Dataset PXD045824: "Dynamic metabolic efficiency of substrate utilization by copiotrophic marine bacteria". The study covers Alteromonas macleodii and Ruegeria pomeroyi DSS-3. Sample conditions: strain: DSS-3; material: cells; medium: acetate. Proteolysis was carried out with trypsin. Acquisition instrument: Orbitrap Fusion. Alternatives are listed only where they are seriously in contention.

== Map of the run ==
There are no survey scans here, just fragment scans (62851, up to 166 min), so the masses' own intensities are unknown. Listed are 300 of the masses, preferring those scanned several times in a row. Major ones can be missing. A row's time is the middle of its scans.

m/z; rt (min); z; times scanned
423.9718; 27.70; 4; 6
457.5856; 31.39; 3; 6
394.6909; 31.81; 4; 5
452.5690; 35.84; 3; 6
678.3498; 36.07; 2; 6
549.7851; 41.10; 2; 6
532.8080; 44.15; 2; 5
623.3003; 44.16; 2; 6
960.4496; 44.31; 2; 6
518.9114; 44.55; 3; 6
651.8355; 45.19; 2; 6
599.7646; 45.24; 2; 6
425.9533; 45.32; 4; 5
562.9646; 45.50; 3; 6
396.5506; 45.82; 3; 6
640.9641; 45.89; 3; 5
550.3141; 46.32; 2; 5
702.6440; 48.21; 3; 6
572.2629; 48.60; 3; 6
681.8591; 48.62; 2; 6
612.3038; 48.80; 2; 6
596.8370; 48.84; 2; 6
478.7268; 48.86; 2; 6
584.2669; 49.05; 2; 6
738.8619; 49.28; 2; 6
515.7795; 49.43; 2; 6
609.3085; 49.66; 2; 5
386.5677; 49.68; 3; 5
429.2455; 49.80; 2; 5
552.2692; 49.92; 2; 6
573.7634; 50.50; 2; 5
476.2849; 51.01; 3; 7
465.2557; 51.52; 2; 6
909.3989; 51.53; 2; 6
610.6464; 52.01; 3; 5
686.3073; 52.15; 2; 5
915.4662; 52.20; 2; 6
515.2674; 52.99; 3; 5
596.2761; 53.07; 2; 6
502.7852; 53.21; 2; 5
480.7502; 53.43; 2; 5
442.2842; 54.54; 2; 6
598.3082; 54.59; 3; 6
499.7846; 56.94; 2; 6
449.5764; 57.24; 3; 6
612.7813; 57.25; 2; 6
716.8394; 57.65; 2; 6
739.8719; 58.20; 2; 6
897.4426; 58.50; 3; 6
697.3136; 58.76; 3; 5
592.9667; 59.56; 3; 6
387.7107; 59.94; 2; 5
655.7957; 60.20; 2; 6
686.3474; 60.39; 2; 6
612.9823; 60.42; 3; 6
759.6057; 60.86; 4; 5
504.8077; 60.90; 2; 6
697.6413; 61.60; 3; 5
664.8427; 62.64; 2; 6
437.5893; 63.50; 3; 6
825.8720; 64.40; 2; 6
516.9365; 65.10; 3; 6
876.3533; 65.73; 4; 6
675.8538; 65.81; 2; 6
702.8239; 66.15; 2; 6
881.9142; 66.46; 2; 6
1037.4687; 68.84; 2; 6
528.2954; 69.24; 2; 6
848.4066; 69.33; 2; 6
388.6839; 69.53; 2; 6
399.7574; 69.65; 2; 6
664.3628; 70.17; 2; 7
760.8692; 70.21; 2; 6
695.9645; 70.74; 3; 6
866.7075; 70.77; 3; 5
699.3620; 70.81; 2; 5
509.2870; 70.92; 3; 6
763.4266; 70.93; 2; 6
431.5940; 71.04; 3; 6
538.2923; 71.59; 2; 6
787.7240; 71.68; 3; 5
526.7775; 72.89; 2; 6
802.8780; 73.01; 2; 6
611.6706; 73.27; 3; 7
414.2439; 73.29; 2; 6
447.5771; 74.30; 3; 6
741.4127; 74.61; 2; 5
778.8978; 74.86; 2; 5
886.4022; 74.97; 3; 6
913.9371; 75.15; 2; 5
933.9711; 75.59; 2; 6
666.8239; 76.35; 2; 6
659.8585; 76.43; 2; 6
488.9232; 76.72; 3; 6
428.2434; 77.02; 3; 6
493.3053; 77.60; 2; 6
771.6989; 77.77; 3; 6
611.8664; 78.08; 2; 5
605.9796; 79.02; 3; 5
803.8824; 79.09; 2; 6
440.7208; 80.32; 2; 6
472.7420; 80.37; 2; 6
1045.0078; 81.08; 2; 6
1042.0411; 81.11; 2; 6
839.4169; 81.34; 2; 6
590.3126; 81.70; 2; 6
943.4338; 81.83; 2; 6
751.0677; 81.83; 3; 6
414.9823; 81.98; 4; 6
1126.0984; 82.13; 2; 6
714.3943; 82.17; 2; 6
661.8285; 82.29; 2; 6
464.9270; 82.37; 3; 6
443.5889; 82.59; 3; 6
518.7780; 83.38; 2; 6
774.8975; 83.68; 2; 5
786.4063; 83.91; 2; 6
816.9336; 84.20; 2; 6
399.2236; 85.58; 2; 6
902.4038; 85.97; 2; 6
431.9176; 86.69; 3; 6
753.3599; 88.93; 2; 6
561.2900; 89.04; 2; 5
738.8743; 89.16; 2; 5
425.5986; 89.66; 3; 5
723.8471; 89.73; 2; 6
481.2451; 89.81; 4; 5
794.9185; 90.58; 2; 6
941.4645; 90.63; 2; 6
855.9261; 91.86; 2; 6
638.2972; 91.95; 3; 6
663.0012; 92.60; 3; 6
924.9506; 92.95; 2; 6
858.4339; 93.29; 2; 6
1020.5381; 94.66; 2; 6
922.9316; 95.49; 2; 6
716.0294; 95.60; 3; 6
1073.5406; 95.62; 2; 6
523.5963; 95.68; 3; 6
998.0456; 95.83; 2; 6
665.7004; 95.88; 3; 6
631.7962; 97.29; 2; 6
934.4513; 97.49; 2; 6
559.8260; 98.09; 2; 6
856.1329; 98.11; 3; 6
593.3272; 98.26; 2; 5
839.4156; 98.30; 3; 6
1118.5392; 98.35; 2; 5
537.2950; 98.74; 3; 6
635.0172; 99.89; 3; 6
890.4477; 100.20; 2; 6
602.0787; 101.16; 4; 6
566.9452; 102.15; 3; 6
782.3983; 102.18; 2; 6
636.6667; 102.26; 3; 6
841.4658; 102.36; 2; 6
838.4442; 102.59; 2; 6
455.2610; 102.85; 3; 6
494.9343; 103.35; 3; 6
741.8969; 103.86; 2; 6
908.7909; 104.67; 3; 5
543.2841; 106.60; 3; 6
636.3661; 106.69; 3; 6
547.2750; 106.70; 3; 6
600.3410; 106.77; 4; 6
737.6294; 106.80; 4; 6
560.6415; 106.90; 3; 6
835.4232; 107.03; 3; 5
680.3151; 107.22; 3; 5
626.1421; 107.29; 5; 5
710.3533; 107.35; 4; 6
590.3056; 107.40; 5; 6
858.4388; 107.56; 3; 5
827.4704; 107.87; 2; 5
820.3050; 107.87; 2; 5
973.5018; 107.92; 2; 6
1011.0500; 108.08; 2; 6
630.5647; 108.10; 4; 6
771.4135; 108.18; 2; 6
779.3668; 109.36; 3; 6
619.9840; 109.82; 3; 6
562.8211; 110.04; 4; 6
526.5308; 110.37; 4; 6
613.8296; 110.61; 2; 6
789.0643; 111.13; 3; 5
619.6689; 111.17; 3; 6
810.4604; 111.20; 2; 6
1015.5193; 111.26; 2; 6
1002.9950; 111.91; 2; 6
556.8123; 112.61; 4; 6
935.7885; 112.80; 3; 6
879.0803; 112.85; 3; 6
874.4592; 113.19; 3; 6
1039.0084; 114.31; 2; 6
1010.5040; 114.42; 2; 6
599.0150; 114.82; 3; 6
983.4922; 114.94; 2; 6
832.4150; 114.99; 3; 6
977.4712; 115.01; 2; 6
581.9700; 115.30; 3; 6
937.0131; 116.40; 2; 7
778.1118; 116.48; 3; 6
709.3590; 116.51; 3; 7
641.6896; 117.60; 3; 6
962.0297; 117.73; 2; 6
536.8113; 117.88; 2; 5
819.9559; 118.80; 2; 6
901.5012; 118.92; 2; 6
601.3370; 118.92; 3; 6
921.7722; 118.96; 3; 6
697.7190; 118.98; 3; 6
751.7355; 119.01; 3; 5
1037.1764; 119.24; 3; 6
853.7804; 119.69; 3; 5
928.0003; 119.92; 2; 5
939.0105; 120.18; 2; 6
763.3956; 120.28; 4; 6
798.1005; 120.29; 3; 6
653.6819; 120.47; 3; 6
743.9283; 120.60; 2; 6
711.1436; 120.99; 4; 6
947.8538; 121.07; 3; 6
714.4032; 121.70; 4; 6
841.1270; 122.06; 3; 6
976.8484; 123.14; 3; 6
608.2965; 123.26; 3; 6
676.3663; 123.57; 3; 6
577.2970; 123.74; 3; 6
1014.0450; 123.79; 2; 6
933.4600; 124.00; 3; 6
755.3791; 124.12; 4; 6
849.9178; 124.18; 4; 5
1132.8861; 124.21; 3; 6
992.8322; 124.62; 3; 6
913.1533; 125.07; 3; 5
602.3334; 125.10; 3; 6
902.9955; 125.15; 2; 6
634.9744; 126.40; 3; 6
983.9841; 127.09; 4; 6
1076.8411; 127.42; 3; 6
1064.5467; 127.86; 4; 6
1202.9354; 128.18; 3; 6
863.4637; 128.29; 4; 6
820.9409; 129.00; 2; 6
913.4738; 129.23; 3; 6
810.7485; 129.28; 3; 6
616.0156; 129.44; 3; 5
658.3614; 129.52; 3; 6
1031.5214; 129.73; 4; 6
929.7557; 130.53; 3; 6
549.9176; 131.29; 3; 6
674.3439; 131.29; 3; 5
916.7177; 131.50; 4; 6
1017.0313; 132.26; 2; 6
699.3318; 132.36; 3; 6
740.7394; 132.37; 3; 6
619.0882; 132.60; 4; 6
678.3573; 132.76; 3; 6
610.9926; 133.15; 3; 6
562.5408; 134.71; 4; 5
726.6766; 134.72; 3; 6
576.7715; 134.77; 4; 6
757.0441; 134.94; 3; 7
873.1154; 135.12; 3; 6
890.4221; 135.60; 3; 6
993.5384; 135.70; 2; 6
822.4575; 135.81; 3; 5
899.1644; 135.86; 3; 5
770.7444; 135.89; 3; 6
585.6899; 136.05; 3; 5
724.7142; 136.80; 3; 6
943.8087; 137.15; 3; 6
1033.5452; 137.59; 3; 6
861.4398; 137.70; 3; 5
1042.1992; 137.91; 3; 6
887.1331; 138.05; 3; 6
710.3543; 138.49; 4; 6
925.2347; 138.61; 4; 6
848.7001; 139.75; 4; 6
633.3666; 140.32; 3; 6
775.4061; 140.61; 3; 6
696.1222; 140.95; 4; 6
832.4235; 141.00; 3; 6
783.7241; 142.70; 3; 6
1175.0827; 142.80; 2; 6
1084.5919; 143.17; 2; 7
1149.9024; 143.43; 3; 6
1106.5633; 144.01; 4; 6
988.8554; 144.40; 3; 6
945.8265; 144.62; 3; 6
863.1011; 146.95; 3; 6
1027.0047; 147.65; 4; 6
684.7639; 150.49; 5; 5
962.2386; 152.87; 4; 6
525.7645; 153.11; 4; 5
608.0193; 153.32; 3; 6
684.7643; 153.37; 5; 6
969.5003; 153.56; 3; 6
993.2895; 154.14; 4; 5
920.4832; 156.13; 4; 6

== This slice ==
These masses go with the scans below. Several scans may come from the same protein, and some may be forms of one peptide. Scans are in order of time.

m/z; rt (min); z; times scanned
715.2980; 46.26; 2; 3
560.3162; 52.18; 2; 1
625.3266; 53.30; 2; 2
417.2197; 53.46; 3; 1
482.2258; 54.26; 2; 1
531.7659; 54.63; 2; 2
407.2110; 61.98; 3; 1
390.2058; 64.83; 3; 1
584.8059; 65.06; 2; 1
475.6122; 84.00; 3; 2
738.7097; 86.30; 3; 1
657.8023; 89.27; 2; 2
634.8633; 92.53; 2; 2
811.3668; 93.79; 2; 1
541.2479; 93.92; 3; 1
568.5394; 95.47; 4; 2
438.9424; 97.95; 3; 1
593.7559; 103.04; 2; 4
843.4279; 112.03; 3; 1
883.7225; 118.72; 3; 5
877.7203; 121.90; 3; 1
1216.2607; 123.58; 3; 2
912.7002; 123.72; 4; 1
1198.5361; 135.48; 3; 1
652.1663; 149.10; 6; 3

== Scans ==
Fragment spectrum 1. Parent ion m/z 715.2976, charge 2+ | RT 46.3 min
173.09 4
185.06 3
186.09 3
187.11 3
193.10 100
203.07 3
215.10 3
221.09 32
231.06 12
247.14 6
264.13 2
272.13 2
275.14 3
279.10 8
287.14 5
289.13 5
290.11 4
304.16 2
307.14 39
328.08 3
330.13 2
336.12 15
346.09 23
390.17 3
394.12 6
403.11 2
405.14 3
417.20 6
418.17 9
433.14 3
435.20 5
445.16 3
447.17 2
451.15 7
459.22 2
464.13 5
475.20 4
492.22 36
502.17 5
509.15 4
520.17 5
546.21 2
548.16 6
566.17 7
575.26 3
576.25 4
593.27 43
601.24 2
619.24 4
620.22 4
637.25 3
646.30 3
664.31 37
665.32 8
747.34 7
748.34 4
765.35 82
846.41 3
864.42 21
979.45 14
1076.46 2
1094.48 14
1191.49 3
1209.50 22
Putative peptide: GYDDDVTATGQC[Carbamidomethyl]K 99%
Protein: Lipoprotein (SPO2341a, V5UZD6)
Interpreted peaks: 173.09 (TA internal), 186.09 (GQ internal), 187.11 (DV-CO internal), 193.10 (a2), 203.07 (DD-CO internal), 215.10 (DV internal), 221.09 (b2), 231.06 (DD internal), 279.10 (YD internal), 287.14 (TGQ internal), 289.13 (y2-H2O), 290.11 (y2-NH3), 307.14 (y2), 330.13 (DDV internal), 336.12 (b3), 346.09 (DDD internal), 394.12 (YDD internal), 418.17 (y3-NH3), 433.14 (b4-H2O), 435.20 (y3), 445.16 (DDDV internal), 451.15 (b4), 475.20 (y4-NH3), 492.22 (y4), 509.15 (YDDD internal), 548.16 (b5-H2O), 566.17 (b5), 575.26 (y5-H2O), 576.25 (y5-NH3), 593.27 (y5), 646.30 (y6-H2O), 664.31 (y6), 747.34 (y7-H2O), 765.35 (y7), 846.41 (y8-H2O), 864.42 (y8), 979.45 (y9), 1076.46 (y10-H2O), 1094.48 (y10), 1191.49 (y11-H2O), 1209.50 (y11)

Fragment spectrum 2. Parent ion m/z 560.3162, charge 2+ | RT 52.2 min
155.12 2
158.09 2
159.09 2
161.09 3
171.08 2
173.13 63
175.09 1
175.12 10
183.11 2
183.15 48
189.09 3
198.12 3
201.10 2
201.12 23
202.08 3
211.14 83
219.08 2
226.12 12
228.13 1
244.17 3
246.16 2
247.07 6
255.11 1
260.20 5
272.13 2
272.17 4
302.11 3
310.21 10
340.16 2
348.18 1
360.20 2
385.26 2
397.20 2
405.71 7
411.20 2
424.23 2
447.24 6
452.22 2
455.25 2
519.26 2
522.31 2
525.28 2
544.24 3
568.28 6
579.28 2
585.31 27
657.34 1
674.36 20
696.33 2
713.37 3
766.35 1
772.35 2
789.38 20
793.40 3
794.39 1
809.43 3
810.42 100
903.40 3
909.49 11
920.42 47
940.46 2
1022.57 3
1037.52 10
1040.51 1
Putative peptide: PLVPQPQNAR 99%
Protein: Uncharacterized protein (SPOA0395, Q5LKI6)
Interpreted peaks: 158.09 (y1-NH3), 175.12 (y1), 183.15 (a2), 198.12 (PQ-CO internal), 211.14 (b2), 226.12 (PQ internal), 246.16 (y2), 310.21 (b3), 340.16 (PQN internal), 360.20 (y3), 397.20 (y7-NH3++), 405.71 (y7++), 411.20 (PQNA internal), 455.25 (y8++), 568.28 (y5-NH3), 585.31 (y5), 713.37 (y6), 793.40 (y7-NH3), 810.42 (y7), 909.49 (y8), 1022.57 (y9)

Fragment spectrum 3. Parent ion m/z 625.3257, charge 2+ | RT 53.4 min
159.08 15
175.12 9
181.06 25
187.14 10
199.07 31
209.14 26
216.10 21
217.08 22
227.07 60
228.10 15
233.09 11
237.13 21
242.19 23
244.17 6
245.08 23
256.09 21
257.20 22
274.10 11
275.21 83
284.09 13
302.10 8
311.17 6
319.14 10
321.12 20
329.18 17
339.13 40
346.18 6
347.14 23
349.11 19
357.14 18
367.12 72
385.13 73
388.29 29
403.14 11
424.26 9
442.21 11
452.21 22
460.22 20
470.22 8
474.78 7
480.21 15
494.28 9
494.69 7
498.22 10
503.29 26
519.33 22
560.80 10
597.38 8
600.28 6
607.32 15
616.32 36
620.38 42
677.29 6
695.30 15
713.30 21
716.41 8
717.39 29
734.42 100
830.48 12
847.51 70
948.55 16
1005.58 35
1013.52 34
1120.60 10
Putative peptide: EDGTLNTMIKK 99%
Protein: His/Glu/Gln/Arg/opine family ABC transporter, periplasmic His/Glu/Gln/Arg/opine family-binding protein (SPO1306, Q5LTV6)
Interpreted peaks: 159.08 (GT internal), 216.10 (NT internal), 217.08 (a2), 227.07 (b2-H2O), 233.09 (TM internal), 242.19 (IK internal), 245.08 (b2), 257.20 (y2-H2O), 274.10 (a3), 275.21 (y2), 284.09 (b3-H2O), 302.10 (b3), 311.17 (TLN-H2O internal), 329.18 (TLN internal), 346.18 (TMI internal), 347.14 (NTM internal), 385.13 (b4-H2O), 388.29 (y3), 403.14 (b4), 424.26 (y7++), 460.22 (LNTM internal), 474.78 (y8++), 494.28 (y9-H2O++), 498.22 (b5-H2O), 503.29 (y9++), 519.33 (y4), 560.80 (y10++), 616.32 (p-H2O++), 620.38 (y5), 713.30 (b7-H2O), 716.41 (y6-H2O), 717.39 (y6-NH3), 734.42 (y6), 830.48 (y7-NH3), 847.51 (y7), 948.55 (y8), 1005.58 (y9), 1120.60 (y10)

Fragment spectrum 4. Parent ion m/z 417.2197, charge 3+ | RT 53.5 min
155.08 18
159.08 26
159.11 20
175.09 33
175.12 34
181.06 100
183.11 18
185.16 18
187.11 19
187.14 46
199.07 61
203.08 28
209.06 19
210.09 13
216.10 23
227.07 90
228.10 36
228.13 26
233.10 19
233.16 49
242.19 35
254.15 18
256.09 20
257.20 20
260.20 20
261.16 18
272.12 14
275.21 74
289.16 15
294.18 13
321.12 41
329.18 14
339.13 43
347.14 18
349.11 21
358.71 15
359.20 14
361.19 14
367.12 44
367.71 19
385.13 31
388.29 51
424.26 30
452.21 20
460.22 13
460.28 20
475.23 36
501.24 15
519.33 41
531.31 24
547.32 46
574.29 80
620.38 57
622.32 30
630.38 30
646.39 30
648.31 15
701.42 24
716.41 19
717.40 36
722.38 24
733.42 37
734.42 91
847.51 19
Same neutral mass as scan 3, in a different charge state and at about the same time. Shared peaks include that scan's y2, y3, y4, y5, y6, y7 and y7++.
Putative peptide: EDGTLNTMIKK 99%
Protein: His/Glu/Gln/Arg/opine family ABC transporter, periplasmic His/Glu/Gln/Arg/opine family-binding protein (SPO1306, Q5LTV6)
Interpreted peaks: 227.07 (b2-H2O), 257.20 (y2-H2O), 275.21 (y2), 329.18 (TLN internal), 347.14 (NTM internal), 358.71 (y6-H2O++), 359.20 (y6-NH3++), 367.71 (y6++), 385.13 (b4-H2O), 388.29 (y3), 424.26 (y7++), 460.22 (LNTM internal), 519.33 (y4), 620.38 (y5), 716.41 (y6-H2O), 717.40 (y6-NH3), 734.42 (y6), 847.51 (y7)

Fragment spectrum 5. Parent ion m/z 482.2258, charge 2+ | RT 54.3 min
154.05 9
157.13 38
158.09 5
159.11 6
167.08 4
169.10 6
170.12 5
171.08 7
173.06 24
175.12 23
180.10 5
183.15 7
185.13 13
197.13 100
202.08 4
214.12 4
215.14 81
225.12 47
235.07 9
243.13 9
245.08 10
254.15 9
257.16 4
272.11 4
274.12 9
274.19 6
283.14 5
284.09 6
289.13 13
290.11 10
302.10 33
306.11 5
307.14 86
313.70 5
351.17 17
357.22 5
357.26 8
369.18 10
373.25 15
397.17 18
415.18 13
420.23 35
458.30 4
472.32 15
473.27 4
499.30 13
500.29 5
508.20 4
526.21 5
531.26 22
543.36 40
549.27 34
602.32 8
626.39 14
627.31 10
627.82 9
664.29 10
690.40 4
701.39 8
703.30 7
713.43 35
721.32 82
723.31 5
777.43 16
Putative peptide: ELGDELC[Carbamidomethyl]K 99%
Protein: His/Glu/Gln/Arg/opine family ABC transporter, periplasmic His/Glu/Gln/Arg/opine family-binding protein (SPO1306, Q5LTV6)
Interpreted peaks: 173.06 (GD internal), 215.14 (a2), 225.12 (b2-H2O), 243.13 (b2), 245.08 (DE internal), 274.12 (LC[Carbamidomethyl] internal), 284.09 (GDE-H2O internal), 289.13 (y2-H2O), 290.11 (y2-NH3), 302.10 (GDE internal), 307.14 (y2), 397.17 (b4-H2O), 415.18 (b4), 420.23 (y3), 526.21 (b5-H2O), 531.26 (y4-H2O), 549.27 (y4), 664.29 (y5), 703.30 (y6-H2O), 721.32 (y6)

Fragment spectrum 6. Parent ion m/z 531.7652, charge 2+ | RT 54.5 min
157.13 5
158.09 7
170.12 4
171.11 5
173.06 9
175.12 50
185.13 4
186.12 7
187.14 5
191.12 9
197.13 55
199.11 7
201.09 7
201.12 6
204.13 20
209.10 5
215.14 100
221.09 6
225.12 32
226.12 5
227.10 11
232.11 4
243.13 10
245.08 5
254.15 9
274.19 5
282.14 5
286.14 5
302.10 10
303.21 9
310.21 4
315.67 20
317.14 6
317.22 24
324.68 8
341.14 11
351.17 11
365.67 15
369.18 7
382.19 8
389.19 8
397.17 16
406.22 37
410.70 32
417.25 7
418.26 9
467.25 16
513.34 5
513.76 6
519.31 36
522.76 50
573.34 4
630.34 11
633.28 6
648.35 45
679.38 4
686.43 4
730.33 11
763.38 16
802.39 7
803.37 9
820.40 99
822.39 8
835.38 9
Compared with scan 5, the neutral mass is about 99.08 Da heavier. Recurring here: that scan's b2. Moved by the same mass: scan 5's y2 to 406.22 (y3 here), y3 to 519.31 (y4 here), y4 to 648.35 (y5 here), y5 to 763.38 (y6 here), y6 to 820.40 (y7 here).
Putative peptide: ELGDELCKR 99%
Protein: His/Glu/Gln/Arg/opine family ABC transporter, periplasmic His/Glu/Gln/Arg/opine family-binding protein (SPO1306, Q5LTV6)
Interpreted peaks: 158.09 (y1-NH3), 171.11 (LG internal), 173.06 (GD internal), 175.12 (y1), 215.14 (a2), 225.12 (b2-H2O), 232.11 (CK internal), 243.13 (b2), 245.08 (DE internal), 282.14 (b3-H2O), 286.14 (LGD internal), 302.10 (GDE internal), 303.21 (y2), 315.67 (y5-H2O++), 324.68 (y5++), 382.19 (y6++), 389.19 (y3-NH3), 397.17 (b4-H2O), 406.22 (y3), 410.70 (y7++), 467.25 (y8++), 519.31 (y4), 522.76 (p-H2O++), 630.34 (y5-H2O), 648.35 (y5), 763.38 (y6), 802.39 (y7-H2O), 803.37 (y7-NH3), 820.40 (y7)

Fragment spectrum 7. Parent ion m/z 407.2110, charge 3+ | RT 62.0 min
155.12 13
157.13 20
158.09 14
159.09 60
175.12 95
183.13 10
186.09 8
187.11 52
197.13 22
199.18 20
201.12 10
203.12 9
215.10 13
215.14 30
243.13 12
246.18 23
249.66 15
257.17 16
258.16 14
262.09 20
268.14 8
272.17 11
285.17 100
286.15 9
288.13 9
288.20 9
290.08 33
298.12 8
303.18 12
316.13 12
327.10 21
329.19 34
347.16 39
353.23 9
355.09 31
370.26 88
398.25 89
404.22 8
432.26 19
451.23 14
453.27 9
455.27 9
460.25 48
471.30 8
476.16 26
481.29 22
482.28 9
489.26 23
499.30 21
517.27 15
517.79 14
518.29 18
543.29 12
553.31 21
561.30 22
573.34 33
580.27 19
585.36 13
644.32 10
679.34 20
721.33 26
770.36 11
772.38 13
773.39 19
Putative peptide: RAGLTC[Carbamidomethyl]EWVK 99%
Protein: His/Glu/Gln/Arg/opine family ABC transporter, periplasmic His/Glu/Gln/Arg/opine family-binding protein (SPO1306, Q5LTV6)
Interpreted peaks: 159.09 (W immonium), 246.18 (y2), 257.17 (a3), 268.14 (b3-NH3), 285.17 (b3), 370.26 (a4), 398.25 (b4), 432.26 (y3), 471.30 (a5), 476.16 (C[Carbamidomethyl]EW internal), 481.29 (b5-H2O), 482.28 (b5-NH3), 499.30 (b5), 543.29 (y4-H2O), 561.30 (y4), 721.33 (y5), 770.36 (b7-H2O)

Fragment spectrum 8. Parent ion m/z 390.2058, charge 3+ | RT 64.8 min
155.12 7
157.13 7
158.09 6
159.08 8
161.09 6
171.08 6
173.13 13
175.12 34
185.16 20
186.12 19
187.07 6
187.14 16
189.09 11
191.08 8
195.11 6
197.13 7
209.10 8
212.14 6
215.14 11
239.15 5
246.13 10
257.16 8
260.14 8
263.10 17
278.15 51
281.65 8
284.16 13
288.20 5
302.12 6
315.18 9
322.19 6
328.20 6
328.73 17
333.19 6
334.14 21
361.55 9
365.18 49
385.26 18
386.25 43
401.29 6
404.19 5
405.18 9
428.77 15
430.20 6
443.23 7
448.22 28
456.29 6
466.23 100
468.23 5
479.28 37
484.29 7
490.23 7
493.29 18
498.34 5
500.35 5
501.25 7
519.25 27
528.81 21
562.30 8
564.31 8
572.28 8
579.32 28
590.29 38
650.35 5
Putative peptide: GKFDAAITSMK 99%
Protein: His/Glu/Gln/Arg/opine family ABC transporter, periplasmic His/Glu/Gln/Arg/opine family-binding protein (SPO1306, Q5LTV6)
Interpreted peaks: 158.09 (b3-H2O++), 159.08 (DA-CO internal), 161.09 (TS-CO internal), 171.08 (TS-H2O internal), 186.12 (b2), 187.07 (DA internal), 187.14 (IT-CO internal), 189.09 (TS internal), 197.13 (IT-H2O internal), 215.14 (IT internal), 260.14 (y2-H2O), 263.10 (FD internal), 278.15 (y2), 315.18 (b3-H2O), 333.19 (b3), 334.14 (FDA internal), 365.18 (y3), 405.18 (FDAA internal), 448.22 (b4), 466.23 (y4), 501.25 (b5-H2O), 519.25 (b5), 562.30 (a6), 572.28 (b6-H2O), 579.32 (y5), 590.29 (b6), 650.35 (y6)

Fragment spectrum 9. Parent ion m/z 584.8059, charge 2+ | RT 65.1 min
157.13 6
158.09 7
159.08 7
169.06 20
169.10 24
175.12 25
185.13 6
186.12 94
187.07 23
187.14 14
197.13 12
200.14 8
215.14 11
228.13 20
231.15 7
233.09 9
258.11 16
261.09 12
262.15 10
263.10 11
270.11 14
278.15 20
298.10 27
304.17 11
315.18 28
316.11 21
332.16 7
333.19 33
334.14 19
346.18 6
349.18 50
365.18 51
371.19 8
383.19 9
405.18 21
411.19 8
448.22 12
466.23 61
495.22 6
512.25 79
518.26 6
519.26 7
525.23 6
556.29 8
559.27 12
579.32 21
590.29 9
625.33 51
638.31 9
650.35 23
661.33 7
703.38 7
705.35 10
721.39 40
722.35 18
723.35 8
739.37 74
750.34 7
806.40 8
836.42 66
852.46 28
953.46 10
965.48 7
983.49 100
The same neutral mass as scan 8, at another charge and at about the same time. Shared peaks include scan 8's b4, b5, b6, y2, y3, y4, y5 and y6.
Putative peptide: GKFDAAITSMK 99%
Protein: His/Glu/Gln/Arg/opine family ABC transporter, periplasmic His/Glu/Gln/Arg/opine family-binding protein (SPO1306, Q5LTV6)
Interpreted peaks: 157.13 (AI-CO internal), 159.08 (DA-CO internal), 169.10 (b2-NH3), 185.13 (AI internal), 186.12 (b2), 187.07 (DA internal), 187.14 (IT-CO internal), 197.13 (IT-H2O internal), 215.14 (IT internal), 258.11 (DAA internal), 263.10 (FD internal), 278.15 (y2), 315.18 (b3-H2O), 333.19 (b3), 334.14 (FDA internal), 365.18 (y3), 371.19 (DAAI internal), 405.18 (FDAA internal), 448.22 (b4), 466.23 (y4), 519.26 (b5), 556.29 (y10++), 579.32 (y5), 590.29 (b6), 650.35 (y6), 703.38 (b7), 721.39 (y7), 836.42 (y8), 965.48 (y9-H2O), 983.49 (y9)

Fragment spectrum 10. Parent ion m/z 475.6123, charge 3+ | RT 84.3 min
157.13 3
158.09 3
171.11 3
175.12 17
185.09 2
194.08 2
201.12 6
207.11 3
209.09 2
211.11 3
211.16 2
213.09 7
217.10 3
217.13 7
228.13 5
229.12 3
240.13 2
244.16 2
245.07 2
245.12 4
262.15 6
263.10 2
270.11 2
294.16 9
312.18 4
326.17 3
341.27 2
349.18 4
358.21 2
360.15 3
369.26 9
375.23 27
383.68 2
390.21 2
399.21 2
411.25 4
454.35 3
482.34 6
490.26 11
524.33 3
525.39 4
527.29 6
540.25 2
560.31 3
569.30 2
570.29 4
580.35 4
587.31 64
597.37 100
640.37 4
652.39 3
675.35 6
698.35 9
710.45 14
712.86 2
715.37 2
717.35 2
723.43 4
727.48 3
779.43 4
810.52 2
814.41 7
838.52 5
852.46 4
Putative peptide: RVILDIQPDLSR 99%
Protein: Lipoprotein (SPO2341a, V5UZD6)
Interpreted peaks: 158.09 (y1-NH3), 175.12 (y1), 185.09 (PD-CO internal), 201.12 (LS internal), 213.09 (PD internal), 229.12 (LD internal), 245.12 (y2-NH3), 262.15 (y2), 294.16 (y5++), 326.17 (PDL internal), 341.27 (a3), 349.18 (y6-H2O++), 358.21 (y3-NH3), 369.26 (b3), 375.23 (y3), 411.25 (b7-NH3++), 454.35 (a4), 482.34 (b4), 490.26 (y4), 569.30 (y5-H2O), 570.29 (y5-NH3), 580.35 (b5-NH3), 587.31 (y5), 597.37 (b5), 698.35 (y6-NH3), 710.45 (b6), 715.37 (y6), 810.52 (a7), 838.52 (b7)
Looks chimeric with: VQPFDEAEKEAQLVHR/4 at m/z 474.75, with 228.13 (b2), 312.18 (y2), 524.33 (y4), 652.39 (y5), 723.43 (y6), 852.46 (y7)

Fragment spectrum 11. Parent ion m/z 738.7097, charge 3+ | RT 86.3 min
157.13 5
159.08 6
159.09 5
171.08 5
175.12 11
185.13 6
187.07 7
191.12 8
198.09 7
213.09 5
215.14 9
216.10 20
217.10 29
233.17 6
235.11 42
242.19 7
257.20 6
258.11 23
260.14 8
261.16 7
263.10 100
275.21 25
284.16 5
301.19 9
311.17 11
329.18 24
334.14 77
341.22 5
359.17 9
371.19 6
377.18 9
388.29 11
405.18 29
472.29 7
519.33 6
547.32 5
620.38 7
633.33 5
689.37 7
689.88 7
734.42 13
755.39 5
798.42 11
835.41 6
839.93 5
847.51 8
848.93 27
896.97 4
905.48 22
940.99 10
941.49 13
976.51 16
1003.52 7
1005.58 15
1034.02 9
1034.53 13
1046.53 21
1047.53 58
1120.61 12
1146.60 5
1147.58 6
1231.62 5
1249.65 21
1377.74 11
Relative to scan 4, the neutral mass is about 964.47 Da heavier. Shared peaks include that scan's y2, y3, y4, y5, y6 and y7.
Putative peptide: FDAAITSMKEDGTLNTMIKK 99%
Protein: His/Glu/Gln/Arg/opine family ABC transporter, periplasmic His/Glu/Gln/Arg/opine family-binding protein (SPO1306, Q5LTV6)
Interpreted peaks: 157.13 (AI-CO internal), 159.08 (GT internal), 185.13 (AI internal), 187.07 (DA internal), 198.09 (NT-H2O internal), 215.14 (IT internal), 216.10 (NT internal), 235.11 (a2), 242.19 (IK internal), 257.20 (y2-H2O), 258.11 (DAA internal), 260.14 (MK internal), 263.10 (b2), 275.21 (y2), 311.17 (TLN-H2O internal), 329.18 (TLN internal), 334.14 (b3), 371.19 (DAAI internal), 377.18 (a4), 388.29 (y3), 405.18 (b4), 519.33 (y4), 620.38 (y5), 689.37 (y12++), 689.88 (y12++ M+1), 734.42 (y6), 798.42 (y14++), 839.93 (y15-H2O++), 847.51 (y7), 848.93 (y15++), 896.97 (y16-NH3++), 905.48 (y16++), 940.99 (y17++), 941.49 (y17++ M+1), 976.51 (y18++), 1005.58 (y9), 1034.02 (y19++), 1034.53 (y19++ M+1), 1120.61 (y10), 1231.62 (y11-H2O), 1249.65 (y11), 1377.74 (y12)

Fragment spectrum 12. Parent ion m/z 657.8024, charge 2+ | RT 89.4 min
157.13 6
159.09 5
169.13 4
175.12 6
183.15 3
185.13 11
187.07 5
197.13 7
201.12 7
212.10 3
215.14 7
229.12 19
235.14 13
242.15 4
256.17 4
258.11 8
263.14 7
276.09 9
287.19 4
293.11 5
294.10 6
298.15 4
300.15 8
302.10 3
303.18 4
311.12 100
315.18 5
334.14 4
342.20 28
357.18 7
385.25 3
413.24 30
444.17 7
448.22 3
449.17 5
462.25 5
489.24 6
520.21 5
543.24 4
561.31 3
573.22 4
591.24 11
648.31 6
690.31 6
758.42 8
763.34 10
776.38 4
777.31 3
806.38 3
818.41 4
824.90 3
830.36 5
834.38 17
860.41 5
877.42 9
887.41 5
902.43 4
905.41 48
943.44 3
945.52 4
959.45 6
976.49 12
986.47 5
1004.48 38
Putative peptide: KWFGEDAAVYE 99%
Protein: His/Glu/Gln/Arg/opine family ABC transporter, periplasmic His/Glu/Gln/Arg/opine family-binding protein (SPO1306, Q5LTV6)
Interpreted peaks: 159.09 (W immonium), 187.07 (GE internal), 235.14 (VY-CO internal), 242.15 (AAV internal), 258.11 (DAA internal), 263.14 (VY internal), 287.19 (a2), 293.11 (y2-H2O), 298.15 (b2-NH3), 302.10 (GED internal), 311.12 (y2), 315.18 (b2), 334.14 (FGE internal), 357.18 (DAAV internal), 449.17 (FGED internal), 462.25 (b3), 648.31 (b5), 763.34 (b6), 806.38 (a7), 834.38 (b7), 877.42 (a8), 887.41 (b8-H2O), 905.41 (b8), 976.49 (a9), 986.47 (b9-H2O), 1004.48 (b9)

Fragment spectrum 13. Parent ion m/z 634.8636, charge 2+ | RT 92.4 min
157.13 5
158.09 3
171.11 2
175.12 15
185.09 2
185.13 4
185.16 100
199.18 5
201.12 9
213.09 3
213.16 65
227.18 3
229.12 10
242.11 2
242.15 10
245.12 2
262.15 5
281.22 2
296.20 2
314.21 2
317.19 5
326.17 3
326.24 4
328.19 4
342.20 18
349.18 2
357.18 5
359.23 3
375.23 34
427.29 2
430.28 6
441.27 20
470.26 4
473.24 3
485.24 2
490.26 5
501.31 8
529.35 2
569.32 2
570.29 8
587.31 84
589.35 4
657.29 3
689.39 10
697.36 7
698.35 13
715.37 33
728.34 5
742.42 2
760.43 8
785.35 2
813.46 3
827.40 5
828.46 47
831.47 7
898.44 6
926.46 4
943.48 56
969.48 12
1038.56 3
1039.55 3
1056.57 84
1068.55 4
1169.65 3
Relative to scan 10, this peptide measures about 156.10 Da lighter. Recurring here: scan 10's y1, y2, y3, y4, y5 and y6. Shifted by that mass: scan 10's b3 to 213.16 (b2 here), b4 to 326.24 (b3 here), b5 to 441.27 (b4 here).
Putative peptide: VILDIQPDLSR 99%
Protein: Lipoprotein (SPO2341a, V5UZD6)
Interpreted peaks: 158.09 (y1-NH3), 175.12 (y1), 185.16 (a2), 199.18 (IL-CO internal), 201.12 (LS internal), 213.09 (PD internal), 213.16 (b2), 227.18 (IL internal), 229.12 (LD internal), 242.15 (IQ internal), 245.12 (y2-NH3), 262.15 (y2), 326.17 (PDL internal), 326.24 (b3), 342.20 (ILD internal), 349.18 (y6-H2O++), 357.18 (DIQ internal), 375.23 (y3), 441.27 (b4), 470.26 (LDIQ internal), 473.24 (y4-NH3), 490.26 (y4), 570.29 (y5-NH3), 587.31 (y5), 697.36 (y6-H2O), 698.35 (y6-NH3), 715.37 (y6), 828.46 (y7), 926.46 (y8-NH3), 943.48 (y8), 1038.56 (y9-H2O), 1039.55 (y9-NH3), 1056.57 (y9), 1169.65 (y10)
Looks chimeric with: ALYDGHAVAAVAATSALAAR/3 at m/z 633.67, with 185.13 (b2), 317.19 (y3), 430.28 (y4), 501.31 (y5), 657.29 (b6), 689.39 (y7), 728.34 (b7), 760.43 (y8), 827.40 (b8), 831.47 (y9), 898.44 (b9), 969.48 (b10), 1068.55 (b11)

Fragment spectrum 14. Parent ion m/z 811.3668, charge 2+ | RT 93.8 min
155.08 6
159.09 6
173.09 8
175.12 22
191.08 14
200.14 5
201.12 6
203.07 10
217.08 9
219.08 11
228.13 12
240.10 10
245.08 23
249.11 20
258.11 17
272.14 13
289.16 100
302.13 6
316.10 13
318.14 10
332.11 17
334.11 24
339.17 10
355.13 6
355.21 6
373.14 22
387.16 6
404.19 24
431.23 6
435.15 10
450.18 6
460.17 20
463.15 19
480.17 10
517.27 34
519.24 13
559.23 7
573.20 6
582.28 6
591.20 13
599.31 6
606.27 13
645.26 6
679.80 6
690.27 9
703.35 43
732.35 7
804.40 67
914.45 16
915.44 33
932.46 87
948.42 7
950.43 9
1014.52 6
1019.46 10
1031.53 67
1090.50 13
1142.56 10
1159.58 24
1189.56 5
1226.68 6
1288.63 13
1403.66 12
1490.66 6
Putative peptide: MSDEQVQTWLDNR 99%
Protein: Oligopeptide/dipeptide ABC transporter, permease protein (SPO1658, Q5LSV8)
Interpreted peaks: 159.09 (W immonium), 175.12 (y1), 191.08 (a2), 200.14 (QV-CO internal), 203.07 (SD internal), 217.08 (DE-CO internal), 219.08 (b2), 228.13 (QV internal), 240.10 (EQ-H2O internal), 245.08 (DE internal), 258.11 (EQ internal), 272.14 (y2-NH3), 289.16 (y2), 316.10 (b3-H2O), 332.11 (SDE internal), 334.11 (b3), 355.13 (DEQ-H2O internal), 373.14 (DEQ internal), 387.16 (y3-NH3), 404.19 (y3), 435.15 (a4), 460.17 (SDEQ internal), 463.15 (b4), 517.27 (y4), 573.20 (b5-H2O), 690.27 (b6), 703.35 (y5), 804.40 (y6), 914.45 (y7-H2O), 915.44 (y7-NH3), 932.46 (y7), 1031.53 (y8), 1142.56 (y9-NH3), 1159.58 (y9), 1288.63 (y10), 1403.66 (y11)
Looks chimeric with: GKEIINTSGLNVIAADNLSDGAEK/3 at m/z 810.42, with 519.24 (y5), 606.27 (y6), 1019.46 (y10), 1090.50 (y11), 1226.68 (b12)

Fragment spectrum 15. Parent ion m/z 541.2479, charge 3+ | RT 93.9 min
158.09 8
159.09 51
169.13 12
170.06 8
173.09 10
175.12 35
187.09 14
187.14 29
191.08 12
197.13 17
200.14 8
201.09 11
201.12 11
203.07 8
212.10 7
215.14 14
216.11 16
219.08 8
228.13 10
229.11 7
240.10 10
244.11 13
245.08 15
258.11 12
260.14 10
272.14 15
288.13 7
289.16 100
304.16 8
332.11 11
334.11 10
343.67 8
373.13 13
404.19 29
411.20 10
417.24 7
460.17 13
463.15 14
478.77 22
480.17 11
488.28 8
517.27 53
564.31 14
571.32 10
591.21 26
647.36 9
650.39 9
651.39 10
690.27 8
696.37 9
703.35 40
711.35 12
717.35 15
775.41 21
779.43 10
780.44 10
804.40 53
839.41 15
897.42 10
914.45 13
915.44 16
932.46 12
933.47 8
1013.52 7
Same neutral mass as scan 14, in a different charge state and at about the same time. Recurring here: scan 14's b4, y1, y2, y3, y4, y5, y6 and y7.
Putative peptide: MSDEQVQTWLDNR 99%
Protein: Oligopeptide/dipeptide ABC transporter, permease protein (SPO1658, Q5LSV8)
Interpreted peaks: 158.09 (y1-NH3), 159.09 (W immonium), 175.12 (y1), 191.08 (a2), 200.14 (QV-CO internal), 203.07 (SD internal), 219.08 (b2), 228.13 (QV internal), 240.10 (EQ-H2O internal), 245.08 (DE internal), 258.11 (EQ internal), 260.14 (TW-CO internal), 272.14 (y2-NH3), 288.13 (TW internal), 289.16 (y2), 332.11 (SDE internal), 334.11 (b3), 343.67 (y5-NH3++), 373.13 (DEQ internal), 404.19 (y3), 460.17 (SDEQ internal), 463.15 (b4), 517.27 (y4), 591.21 (b5), 703.35 (y5), 804.40 (y6), 914.45 (y7-H2O), 932.46 (y7), 1013.52 (y8-H2O)

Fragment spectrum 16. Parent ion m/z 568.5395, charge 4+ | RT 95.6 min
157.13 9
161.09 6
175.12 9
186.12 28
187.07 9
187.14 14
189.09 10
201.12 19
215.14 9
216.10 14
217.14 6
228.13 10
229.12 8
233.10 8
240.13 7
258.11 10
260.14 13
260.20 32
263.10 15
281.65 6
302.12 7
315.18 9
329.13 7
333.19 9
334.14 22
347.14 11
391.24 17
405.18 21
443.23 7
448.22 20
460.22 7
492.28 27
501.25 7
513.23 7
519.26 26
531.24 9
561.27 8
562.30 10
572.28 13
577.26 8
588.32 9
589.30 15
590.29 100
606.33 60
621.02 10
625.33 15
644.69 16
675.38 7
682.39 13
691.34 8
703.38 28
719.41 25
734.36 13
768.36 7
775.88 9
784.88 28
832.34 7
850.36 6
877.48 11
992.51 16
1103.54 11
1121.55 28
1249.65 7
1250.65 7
Compared with scan 9, this peptide measures about 1102.53 Da heavier. Recurring here: that scan's b2, b3, b4, b5, b6 and b7.
Putative peptide: GKFDAAITSMKEDGTLNTMIK 99%
Protein: His/Glu/Gln/Arg/opine family ABC transporter, periplasmic His/Glu/Gln/Arg/opine family-binding protein (SPO1306, Q5LTV6)
Interpreted peaks: 161.09 (TS-CO internal), 186.12 (b2), 187.07 (DA internal), 187.14 (IT-CO internal), 189.09 (TS internal), 215.14 (IT internal), 216.10 (b4-NH3++), 228.13 (LN internal), 233.10 (TM internal), 258.11 (DAA internal), 260.14 (MK internal), 260.20 (y2), 263.10 (FD internal), 315.18 (b3-H2O), 329.13 (NTM-H2O internal), 333.19 (b3), 334.14 (FDA internal), 347.14 (NTM internal), 391.24 (y3), 405.18 (FDAA internal), 448.22 (b4), 460.22 (LNTM internal), 492.28 (y4), 501.25 (b5-H2O), 519.26 (b5), 562.30 (a6), 572.28 (b6-H2O), 588.32 (y5-H2O), 589.30 (y5-NH3), 590.29 (b6), 606.33 (y5), 625.33 (y11++), 675.38 (a7), 703.38 (b7), 719.41 (y6), 734.36 (y13++), 775.88 (y14-H2O++), 784.88 (y14++), 877.48 (y8), 992.51 (y9), 1103.54 (y10-H2O), 1121.55 (y10), 1249.65 (y11), 1250.65 (y11 M+1)

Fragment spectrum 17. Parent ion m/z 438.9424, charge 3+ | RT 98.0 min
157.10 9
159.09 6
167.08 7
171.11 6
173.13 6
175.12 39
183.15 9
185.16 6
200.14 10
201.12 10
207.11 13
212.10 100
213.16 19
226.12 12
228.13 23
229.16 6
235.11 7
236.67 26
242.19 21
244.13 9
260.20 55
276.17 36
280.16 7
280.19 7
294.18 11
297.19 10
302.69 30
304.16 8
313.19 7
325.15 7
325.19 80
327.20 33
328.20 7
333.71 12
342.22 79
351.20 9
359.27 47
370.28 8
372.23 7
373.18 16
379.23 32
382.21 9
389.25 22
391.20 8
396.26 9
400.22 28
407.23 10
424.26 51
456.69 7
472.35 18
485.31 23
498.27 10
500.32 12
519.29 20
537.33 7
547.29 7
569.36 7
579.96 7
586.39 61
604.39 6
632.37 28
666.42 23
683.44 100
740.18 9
Putative peptide: LKGVSFPNIVLK 85%; LKGVSFPNIVIK 15%
The sequence fits with Ile and with Leu.
Protein: Oligopeptide/dipeptide ABC transporter, permease protein (SPO1658, Q5LSV8)
Interpreted peaks, assuming the first: 226.12 (GVS-H2O internal), 242.19 (b2), 244.13 (GVS internal), 260.20 (y2), 325.19 (PNI internal), 327.20 (NIV internal), 333.71 (y6-NH3++), 342.22 (y6++), 359.27 (y3), 391.20 (GVSF internal), 424.26 (PNIV internal), 472.35 (y4), 485.31 (b5), 537.33 (PNIVL internal), 569.36 (y5-NH3), 586.39 (y5), 632.37 (b6), 666.42 (y6-NH3), 683.44 (y6)

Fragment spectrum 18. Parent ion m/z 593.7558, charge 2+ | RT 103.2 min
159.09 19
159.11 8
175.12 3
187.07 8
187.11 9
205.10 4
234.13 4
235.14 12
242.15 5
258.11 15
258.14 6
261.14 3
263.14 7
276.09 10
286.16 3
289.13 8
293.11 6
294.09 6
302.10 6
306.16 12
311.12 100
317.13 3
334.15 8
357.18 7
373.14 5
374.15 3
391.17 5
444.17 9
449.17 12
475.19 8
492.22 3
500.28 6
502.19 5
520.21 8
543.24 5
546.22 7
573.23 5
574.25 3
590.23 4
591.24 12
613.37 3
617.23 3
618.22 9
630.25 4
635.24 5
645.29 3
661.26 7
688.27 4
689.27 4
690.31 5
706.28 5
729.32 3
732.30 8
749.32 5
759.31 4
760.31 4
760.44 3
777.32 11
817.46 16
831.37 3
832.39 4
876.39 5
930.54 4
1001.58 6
Relative to scan 12, the neutral mass is about 128.09 Da lighter. The peaks in common include scan 12's y2. Shifted by that mass: that scan's b6 to 635.24 (b5 here), b7 to 706.28 (b6 here), b8 to 777.32 (b7 here), b9 to 876.39 (b8 here).
Putative peptide: WFGEDAAVYE 99%
Protein: His/Glu/Gln/Arg/opine family ABC transporter, periplasmic His/Glu/Gln/Arg/opine family-binding protein (SPO1306, Q5LTV6)
Interpreted peaks: 159.09 (W immonium), 242.15 (AAV internal), 258.11 (DAA internal), 293.11 (y2-H2O), 302.10 (GED internal), 306.16 (a2), 311.12 (y2), 357.18 (DAAV internal), 373.14 (GEDA internal), 391.17 (b3), 449.17 (FGED internal), 617.23 (b5-H2O), 635.24 (b5), 688.27 (b6-H2O), 706.28 (b6), 749.32 (a7), 759.31 (b7-H2O), 777.32 (b7), 876.39 (b8)
Looks chimeric with: SVALGFLPVER/2 at m/z 594.34, with 175.12 (y1), 187.11 (b2), 258.14 (b3), 500.28 (y4), 613.37 (y5), 760.44 (y6), 817.46 (y7), 930.54 (y8), 1001.58 (y9)

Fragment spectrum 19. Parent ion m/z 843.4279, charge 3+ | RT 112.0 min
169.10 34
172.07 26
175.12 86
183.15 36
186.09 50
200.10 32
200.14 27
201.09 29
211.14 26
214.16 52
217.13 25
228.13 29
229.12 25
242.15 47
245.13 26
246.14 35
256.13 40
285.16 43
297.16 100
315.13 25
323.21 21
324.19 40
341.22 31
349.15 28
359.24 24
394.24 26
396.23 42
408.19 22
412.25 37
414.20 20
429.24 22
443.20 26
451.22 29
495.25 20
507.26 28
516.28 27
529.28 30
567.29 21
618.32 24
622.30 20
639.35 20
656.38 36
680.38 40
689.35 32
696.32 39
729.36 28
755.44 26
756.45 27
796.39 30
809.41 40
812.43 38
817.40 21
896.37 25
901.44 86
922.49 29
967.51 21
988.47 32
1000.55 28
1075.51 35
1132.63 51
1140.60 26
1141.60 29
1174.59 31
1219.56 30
Putative peptide: QIVAPFVGQAEYGQVEPAQVGNLN 90%
Protein: Uncharacterized protein (SPOA0395, Q5LKI6)
Interpreted peaks: 214.16 (a2), 228.13 (y2-H2O), 229.12 (y2-NH3), 242.15 (b2), 246.14 (y2), 285.16 (VGQ internal), 297.16 (PAQ internal), 323.21 (b3-H2O), 324.19 (b3-NH3), 341.22 (b3), 349.15 (YGQ internal), 394.24 (b4-H2O), 412.25 (b4), 414.20 (GQVE internal), 516.28 (y5), 529.28 (PFVGQ internal), 639.35 (b6-NH3), 656.38 (b6), 755.44 (b7), 812.43 (y8), 1140.60 (b11), 1141.60 (b11 M+1)

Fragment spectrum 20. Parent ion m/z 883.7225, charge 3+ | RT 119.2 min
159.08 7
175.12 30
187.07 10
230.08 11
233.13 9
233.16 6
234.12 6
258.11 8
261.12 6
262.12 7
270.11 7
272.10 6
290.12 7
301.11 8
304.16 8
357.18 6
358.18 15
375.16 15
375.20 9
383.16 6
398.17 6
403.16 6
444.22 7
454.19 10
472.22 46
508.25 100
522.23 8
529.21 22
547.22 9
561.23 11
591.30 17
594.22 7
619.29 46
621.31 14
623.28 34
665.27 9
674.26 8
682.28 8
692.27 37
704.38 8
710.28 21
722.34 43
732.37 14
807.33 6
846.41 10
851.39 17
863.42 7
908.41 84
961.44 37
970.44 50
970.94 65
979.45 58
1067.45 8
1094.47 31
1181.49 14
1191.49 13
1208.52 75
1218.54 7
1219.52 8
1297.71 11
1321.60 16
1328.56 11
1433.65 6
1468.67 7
Putative peptide: MGTEGAYPPYNFINDAGEVDGFER 99%
Protein: His/Glu/Gln/Arg/opine family ABC transporter, periplasmic His/Glu/Gln/Arg/opine family-binding protein (SPO1306, Q5LTV6)
Interpreted peaks: 159.08 (GT internal), 175.12 (y1), 187.07 (EG internal), 230.08 (ND internal), 233.13 (YP-CO internal), 258.11 (EGA internal), 261.12 (YP internal), 262.12 (a3), 272.10 (b3-H2O), 290.12 (b3), 301.11 (NDA internal), 304.16 (y2), 357.18 (AGEV internal), 358.18 (YPP internal), 375.16 (PYN internal), 375.20 (NFI internal), 472.22 (PPYN internal), 508.25 (y4), 522.23 (PYNF internal), 529.21 (b6-H2O), 547.22 (b6), 619.29 (PPYNF internal), 623.28 (y5), 692.27 (b7-H2O), 710.28 (b7), 722.34 (y6), 732.37 (PPYNFI internal), 807.33 (b8), 851.39 (y7), 908.41 (y8), 961.44 (y9-H2O), 970.44 (y17++), 970.94 (y17++ M+1), 979.45 (y9), 1067.45 (b10), 1094.47 (y10), 1181.49 (b11), 1191.49 (y11-NH3), 1208.52 (y11), 1321.60 (y12), 1328.56 (b12), 1468.67 (y13)

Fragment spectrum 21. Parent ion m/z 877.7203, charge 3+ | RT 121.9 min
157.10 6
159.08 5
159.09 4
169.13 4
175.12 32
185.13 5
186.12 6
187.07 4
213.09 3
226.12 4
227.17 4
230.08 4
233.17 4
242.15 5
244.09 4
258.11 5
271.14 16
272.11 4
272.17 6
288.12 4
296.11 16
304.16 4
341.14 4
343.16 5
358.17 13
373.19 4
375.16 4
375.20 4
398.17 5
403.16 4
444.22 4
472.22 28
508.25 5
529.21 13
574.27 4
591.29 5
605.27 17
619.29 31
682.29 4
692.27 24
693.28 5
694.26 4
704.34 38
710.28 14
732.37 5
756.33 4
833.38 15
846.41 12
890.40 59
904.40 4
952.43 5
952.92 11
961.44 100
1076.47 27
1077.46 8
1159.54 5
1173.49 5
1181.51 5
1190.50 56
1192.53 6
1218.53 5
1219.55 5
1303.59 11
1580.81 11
Compared with scan 20, the neutral mass is about 18.01 Da lighter. Shared peaks include scan 20's b7, y1, y2 and y4. Moved by the same mass: scan 20's y5 to 605.27, y6 to 704.34, y7 to 833.38, y8 to 890.40, y9 to 961.44.
Putative peptide: MGTEGAYPPYNFINDAGEVD[Dehydrated]GFER 90%
Protein: His/Glu/Gln/Arg/opine family ABC transporter, periplasmic His/Glu/Gln/Arg/opine family-binding protein (SPO1306, Q5LTV6)
Interpreted peaks: 159.08 (GT internal), 175.12 (y1), 187.07 (EG internal), 226.12 (y3++), 230.08 (ND internal), 244.09 (DAG internal), 258.11 (EGA internal), 272.11 (b3-H2O), 288.12 (GTE internal), 304.16 (y2), 343.16 (IND internal), 358.17 (YPP internal), 375.16 (PYN internal), 375.20 (NFI internal), 472.22 (y9-H2O++), 508.25 (y4), 529.21 (b6-H2O), 605.27 (y5), 619.29 (PPYNF internal), 682.29 (a7), 692.27 (b7-H2O), 704.34 (y6), 710.28 (b7), 732.37 (PPYNFI internal), 833.38 (y7), 890.40 (y8), 904.40 (b9), 952.43 (y17-H2O++), 952.92 (y17-NH3++), 961.44 (y9), 1076.47 (y10), 1173.49 (y11-NH3), 1190.50 (y11), 1303.59 (y12)

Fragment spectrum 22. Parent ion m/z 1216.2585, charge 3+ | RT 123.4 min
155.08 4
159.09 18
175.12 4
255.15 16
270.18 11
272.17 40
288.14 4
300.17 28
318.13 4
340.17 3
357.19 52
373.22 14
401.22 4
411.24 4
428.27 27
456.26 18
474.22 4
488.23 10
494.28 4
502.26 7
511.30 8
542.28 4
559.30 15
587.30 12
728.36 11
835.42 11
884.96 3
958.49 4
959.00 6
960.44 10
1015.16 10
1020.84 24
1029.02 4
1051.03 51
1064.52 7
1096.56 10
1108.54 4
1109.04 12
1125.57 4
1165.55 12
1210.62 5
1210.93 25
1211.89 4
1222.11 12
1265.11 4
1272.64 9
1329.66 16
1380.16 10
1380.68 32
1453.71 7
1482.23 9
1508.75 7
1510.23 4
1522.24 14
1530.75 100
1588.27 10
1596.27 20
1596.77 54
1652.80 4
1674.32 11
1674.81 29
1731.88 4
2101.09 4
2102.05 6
Putative peptide: WLGVMPGFTNTLNDGQFVGTC[Carbamidomethyl]VRPGLTPEETPR 99%
Protein: Oligopeptide/dipeptide ABC transporter, permease protein (SPO1658, Q5LSV8)
Interpreted peaks: 155.08 (PG internal), 159.09 (W immonium), 175.12 (y1), 255.15 (y2-NH3), 270.18 (LGV internal), 272.17 (y2), 288.14 (GVM internal), 300.17 (b2), 357.19 (b3), 373.22 (y3), 401.22 (LGVM internal), 428.27 (a4), 456.26 (b4), 502.26 (y4), 559.30 (a5), 587.30 (b5), 728.36 (y6), 835.42 (y15++), 884.96 (y16++), 958.49 (y17++), 959.00 (y17++ M+1), 1051.03 (y19++), 1096.56 (y10), 1108.54 (y20++), 1165.55 (y21++), 1222.11 (y22++), 1272.64 (y23++), 1329.66 (y24++), 1380.16 (y25++), 1453.71 (y26++), 1482.23 (y27++), 1508.75 (b28++), 1522.24 (y28-NH3++), 1530.75 (y28++), 1596.27 (y29++), 1596.77 (y29++ M+1), 1652.80 (y15-NH3), 1674.32 (y31++), 1674.81 (y31++ M+1)

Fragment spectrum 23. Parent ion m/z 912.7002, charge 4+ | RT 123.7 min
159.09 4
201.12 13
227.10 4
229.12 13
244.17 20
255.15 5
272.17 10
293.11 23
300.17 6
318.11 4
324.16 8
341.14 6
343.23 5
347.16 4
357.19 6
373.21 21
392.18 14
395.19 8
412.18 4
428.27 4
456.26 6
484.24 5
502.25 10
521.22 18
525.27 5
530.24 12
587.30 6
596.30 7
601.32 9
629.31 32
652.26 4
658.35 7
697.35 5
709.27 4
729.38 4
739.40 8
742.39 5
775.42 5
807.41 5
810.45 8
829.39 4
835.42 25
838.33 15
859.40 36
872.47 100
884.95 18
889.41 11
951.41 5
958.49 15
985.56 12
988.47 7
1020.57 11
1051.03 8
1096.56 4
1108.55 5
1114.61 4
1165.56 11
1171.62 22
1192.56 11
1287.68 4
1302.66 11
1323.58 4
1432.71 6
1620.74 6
Putative peptide: WLGVMPGFTNTLNDGQFVGTC[Carbamidomethyl]VRPGLTPEETPR at M+1 85%
Protein: Oligopeptide/dipeptide ABC transporter, permease protein (SPO1658, Q5LSV8)
Interpreted peaks: 159.09 (W immonium), 255.15 (y2-NH3), 272.17 (y2), 300.17 (b2), 357.19 (b3), 428.27 (a4), 456.26 (b4), 587.30 (b5), 829.39 (y7), 835.42 (y15++), 884.95 (y16++), 958.49 (y17++), 988.47 (y27+++), 1051.03 (y19++), 1096.56 (y10), 1108.55 (y20++), 1165.56 (y21++)

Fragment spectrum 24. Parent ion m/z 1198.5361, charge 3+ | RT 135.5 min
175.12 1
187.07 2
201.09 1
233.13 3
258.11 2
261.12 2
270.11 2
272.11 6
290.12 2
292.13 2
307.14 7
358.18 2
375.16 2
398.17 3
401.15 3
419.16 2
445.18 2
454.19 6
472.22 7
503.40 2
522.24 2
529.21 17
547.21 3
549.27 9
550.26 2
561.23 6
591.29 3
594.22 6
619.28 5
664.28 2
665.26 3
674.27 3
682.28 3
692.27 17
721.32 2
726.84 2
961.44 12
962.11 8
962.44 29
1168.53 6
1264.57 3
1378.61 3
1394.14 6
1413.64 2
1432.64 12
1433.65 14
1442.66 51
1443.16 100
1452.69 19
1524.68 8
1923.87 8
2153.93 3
Relative to scan 20, this peptide measures about 944.44 Da heavier. The peaks in common include scan 20's b3 and b6. Moved by the same mass, divided by the ion's charge: scan 20's y9 to 1923.87 (y17 here), y17++ to 1442.66 (y25++ here).
Putative peptide: MGTEGAYPPYNFINDAGEVDGFERELGDELC[Carbamidomethyl]K 90%
Protein: His/Glu/Gln/Arg/opine family ABC transporter, periplasmic His/Glu/Gln/Arg/opine family-binding protein (SPO1306, Q5LTV6)
Interpreted peaks: 187.07 (EG internal), 233.13 (YP-CO internal), 258.11 (EGA internal), 261.12 (YP internal), 272.11 (b3-H2O), 290.12 (b3), 292.13 (GAY internal), 307.14 (y2), 358.18 (YPP internal), 375.16 (PYN internal), 401.15 (b4-H2O), 419.16 (b4), 472.22 (PPYN internal), 529.21 (b6-H2O), 547.21 (b6), 549.27 (y4), 692.27 (b7-H2O), 721.32 (y6), 726.84 (y12++), 962.44 (y17++), 1394.14 (y24++), 1433.65 (y25-H2O++), 1442.66 (y25++), 1443.16 (y25++ M+1), 1923.87 (y17)

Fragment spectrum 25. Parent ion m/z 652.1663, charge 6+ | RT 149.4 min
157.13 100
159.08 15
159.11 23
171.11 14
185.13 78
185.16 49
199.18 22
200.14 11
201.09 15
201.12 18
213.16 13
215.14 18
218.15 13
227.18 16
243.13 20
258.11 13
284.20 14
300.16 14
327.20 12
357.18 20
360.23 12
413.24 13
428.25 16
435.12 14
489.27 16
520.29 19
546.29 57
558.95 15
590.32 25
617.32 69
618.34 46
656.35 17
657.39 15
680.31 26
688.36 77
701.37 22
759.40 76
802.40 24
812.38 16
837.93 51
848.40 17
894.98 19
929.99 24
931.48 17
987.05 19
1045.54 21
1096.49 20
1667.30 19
Putative peptide: unknown

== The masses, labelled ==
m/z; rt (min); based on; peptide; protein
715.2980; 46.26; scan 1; GYDDDVTATGQC[Carbamidomethyl]K; Lipoprotein (V5UZD6)
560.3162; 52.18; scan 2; PLVPQPQNAR; Uncharacterized protein (Q5LKI6)
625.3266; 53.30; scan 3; EDGTLNTMIKK; His/Glu/Gln/Arg/opine family ABC transporter, periplasmic His/Glu/Gln/Arg/opine family-binding protein (Q5LTV6)
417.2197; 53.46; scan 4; EDGTLNTMIKK; His/Glu/Gln/Arg/opine family ABC transporter, periplasmic His/Glu/Gln/Arg/opine family-binding protein (Q5LTV6)
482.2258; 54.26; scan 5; ELGDELC[Carbamidomethyl]K; His/Glu/Gln/Arg/opine family ABC transporter, periplasmic His/Glu/Gln/Arg/opine family-binding protein (Q5LTV6)
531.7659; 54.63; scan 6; ELGDELCKR; His/Glu/Gln/Arg/opine family ABC transporter, periplasmic His/Glu/Gln/Arg/opine family-binding protein (Q5LTV6)
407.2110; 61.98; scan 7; RAGLTC[Carbamidomethyl]EWVK; His/Glu/Gln/Arg/opine family ABC transporter, periplasmic His/Glu/Gln/Arg/opine family-binding protein (Q5LTV6)
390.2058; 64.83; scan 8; GKFDAAITSMK; His/Glu/Gln/Arg/opine family ABC transporter, periplasmic His/Glu/Gln/Arg/opine family-binding protein (Q5LTV6)
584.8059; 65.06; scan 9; GKFDAAITSMK; His/Glu/Gln/Arg/opine family ABC transporter, periplasmic His/Glu/Gln/Arg/opine family-binding protein (Q5LTV6)
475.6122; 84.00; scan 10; RVILDIQPDLSR; Lipoprotein (V5UZD6)
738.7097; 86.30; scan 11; FDAAITSMKEDGTLNTMIKK; His/Glu/Gln/Arg/opine family ABC transporter, periplasmic His/Glu/Gln/Arg/opine family-binding protein (Q5LTV6)
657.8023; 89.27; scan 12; KWFGEDAAVYE; His/Glu/Gln/Arg/opine family ABC transporter, periplasmic His/Glu/Gln/Arg/opine family-binding protein (Q5LTV6)
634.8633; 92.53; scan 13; VILDIQPDLSR; Lipoprotein (V5UZD6)
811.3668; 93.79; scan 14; MSDEQVQTWLDNR; Oligopeptide/dipeptide ABC transporter, permease protein (Q5LSV8)
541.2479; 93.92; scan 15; MSDEQVQTWLDNR; Oligopeptide/dipeptide ABC transporter, permease protein (Q5LSV8)
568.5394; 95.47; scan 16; GKFDAAITSMKEDGTLNTMIK; His/Glu/Gln/Arg/opine family ABC transporter, periplasmic His/Glu/Gln/Arg/opine family-binding protein (Q5LTV6)
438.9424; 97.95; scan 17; LKGVSFPNIVLK; Oligopeptide/dipeptide ABC transporter, permease protein (Q5LSV8)
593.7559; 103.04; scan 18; WFGEDAAVYE; His/Glu/Gln/Arg/opine family ABC transporter, periplasmic His/Glu/Gln/Arg/opine family-binding protein (Q5LTV6)
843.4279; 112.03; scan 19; QIVAPFVGQAEYGQVEPAQVGNLN; Uncharacterized protein (Q5LKI6)
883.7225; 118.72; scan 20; MGTEGAYPPYNFINDAGEVDGFER; His/Glu/Gln/Arg/opine family ABC transporter, periplasmic His/Glu/Gln/Arg/opine family-binding protein (Q5LTV6)
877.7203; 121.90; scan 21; MGTEGAYPPYNFINDAGEVD[Dehydrated]GFER; His/Glu/Gln/Arg/opine family ABC transporter, periplasmic His/Glu/Gln/Arg/opine family-binding protein (Q5LTV6)
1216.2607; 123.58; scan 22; WLGVMPGFTNTLNDGQFVGTC[Carbamidomethyl]VRPGLTPEETPR; Oligopeptide/dipeptide ABC transporter, permease protein (Q5LSV8)
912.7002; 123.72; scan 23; WLGVMPGFTNTLNDGQFVGTC[Carbamidomethyl]VRPGLTPEETPR at M+1; Oligopeptide/dipeptide ABC transporter, permease protein (Q5LSV8)
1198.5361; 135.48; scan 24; MGTEGAYPPYNFINDAGEVDGFERELGDELC[Carbamidomethyl]K; His/Glu/Gln/Arg/opine family ABC transporter, periplasmic His/Glu/Gln/Arg/opine family-binding protein (Q5LTV6)
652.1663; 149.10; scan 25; unlabelled; -

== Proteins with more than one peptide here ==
- Scans 1, 10 and 13: 3 peptides of Lipoprotein (SPO2341a, V5UZD6). These scans cover residues 31-42 and 109-121 of its 125 residues.
- Scans 2 and 19: 2 peptides of Uncharacterized protein (SPOA0395, Q5LKI6). These scans cover residues 2-11 and 440-463 of its 463 residues.
- Scans 3, 4, 5, 6, 7, 8, 9, 11, 12, 16, 18, 20, 21 and 24: 11 peptides of His/Glu/Gln/Arg/opine family ABC transporter, periplasmic His/Glu/Gln/Arg/opine family-binding protein (SPO1306, Q5LTV6). These scans cover residues 55-96 and 239-270 of its 270 residues.
- Scans 14, 15, 17, 22 and 23: 3 peptides of Oligopeptide/dipeptide ABC transporter, permease protein (SPO1658, Q5LSV8). These scans cover residues 45-57, 70-102 and 252-263 of its 348 residues.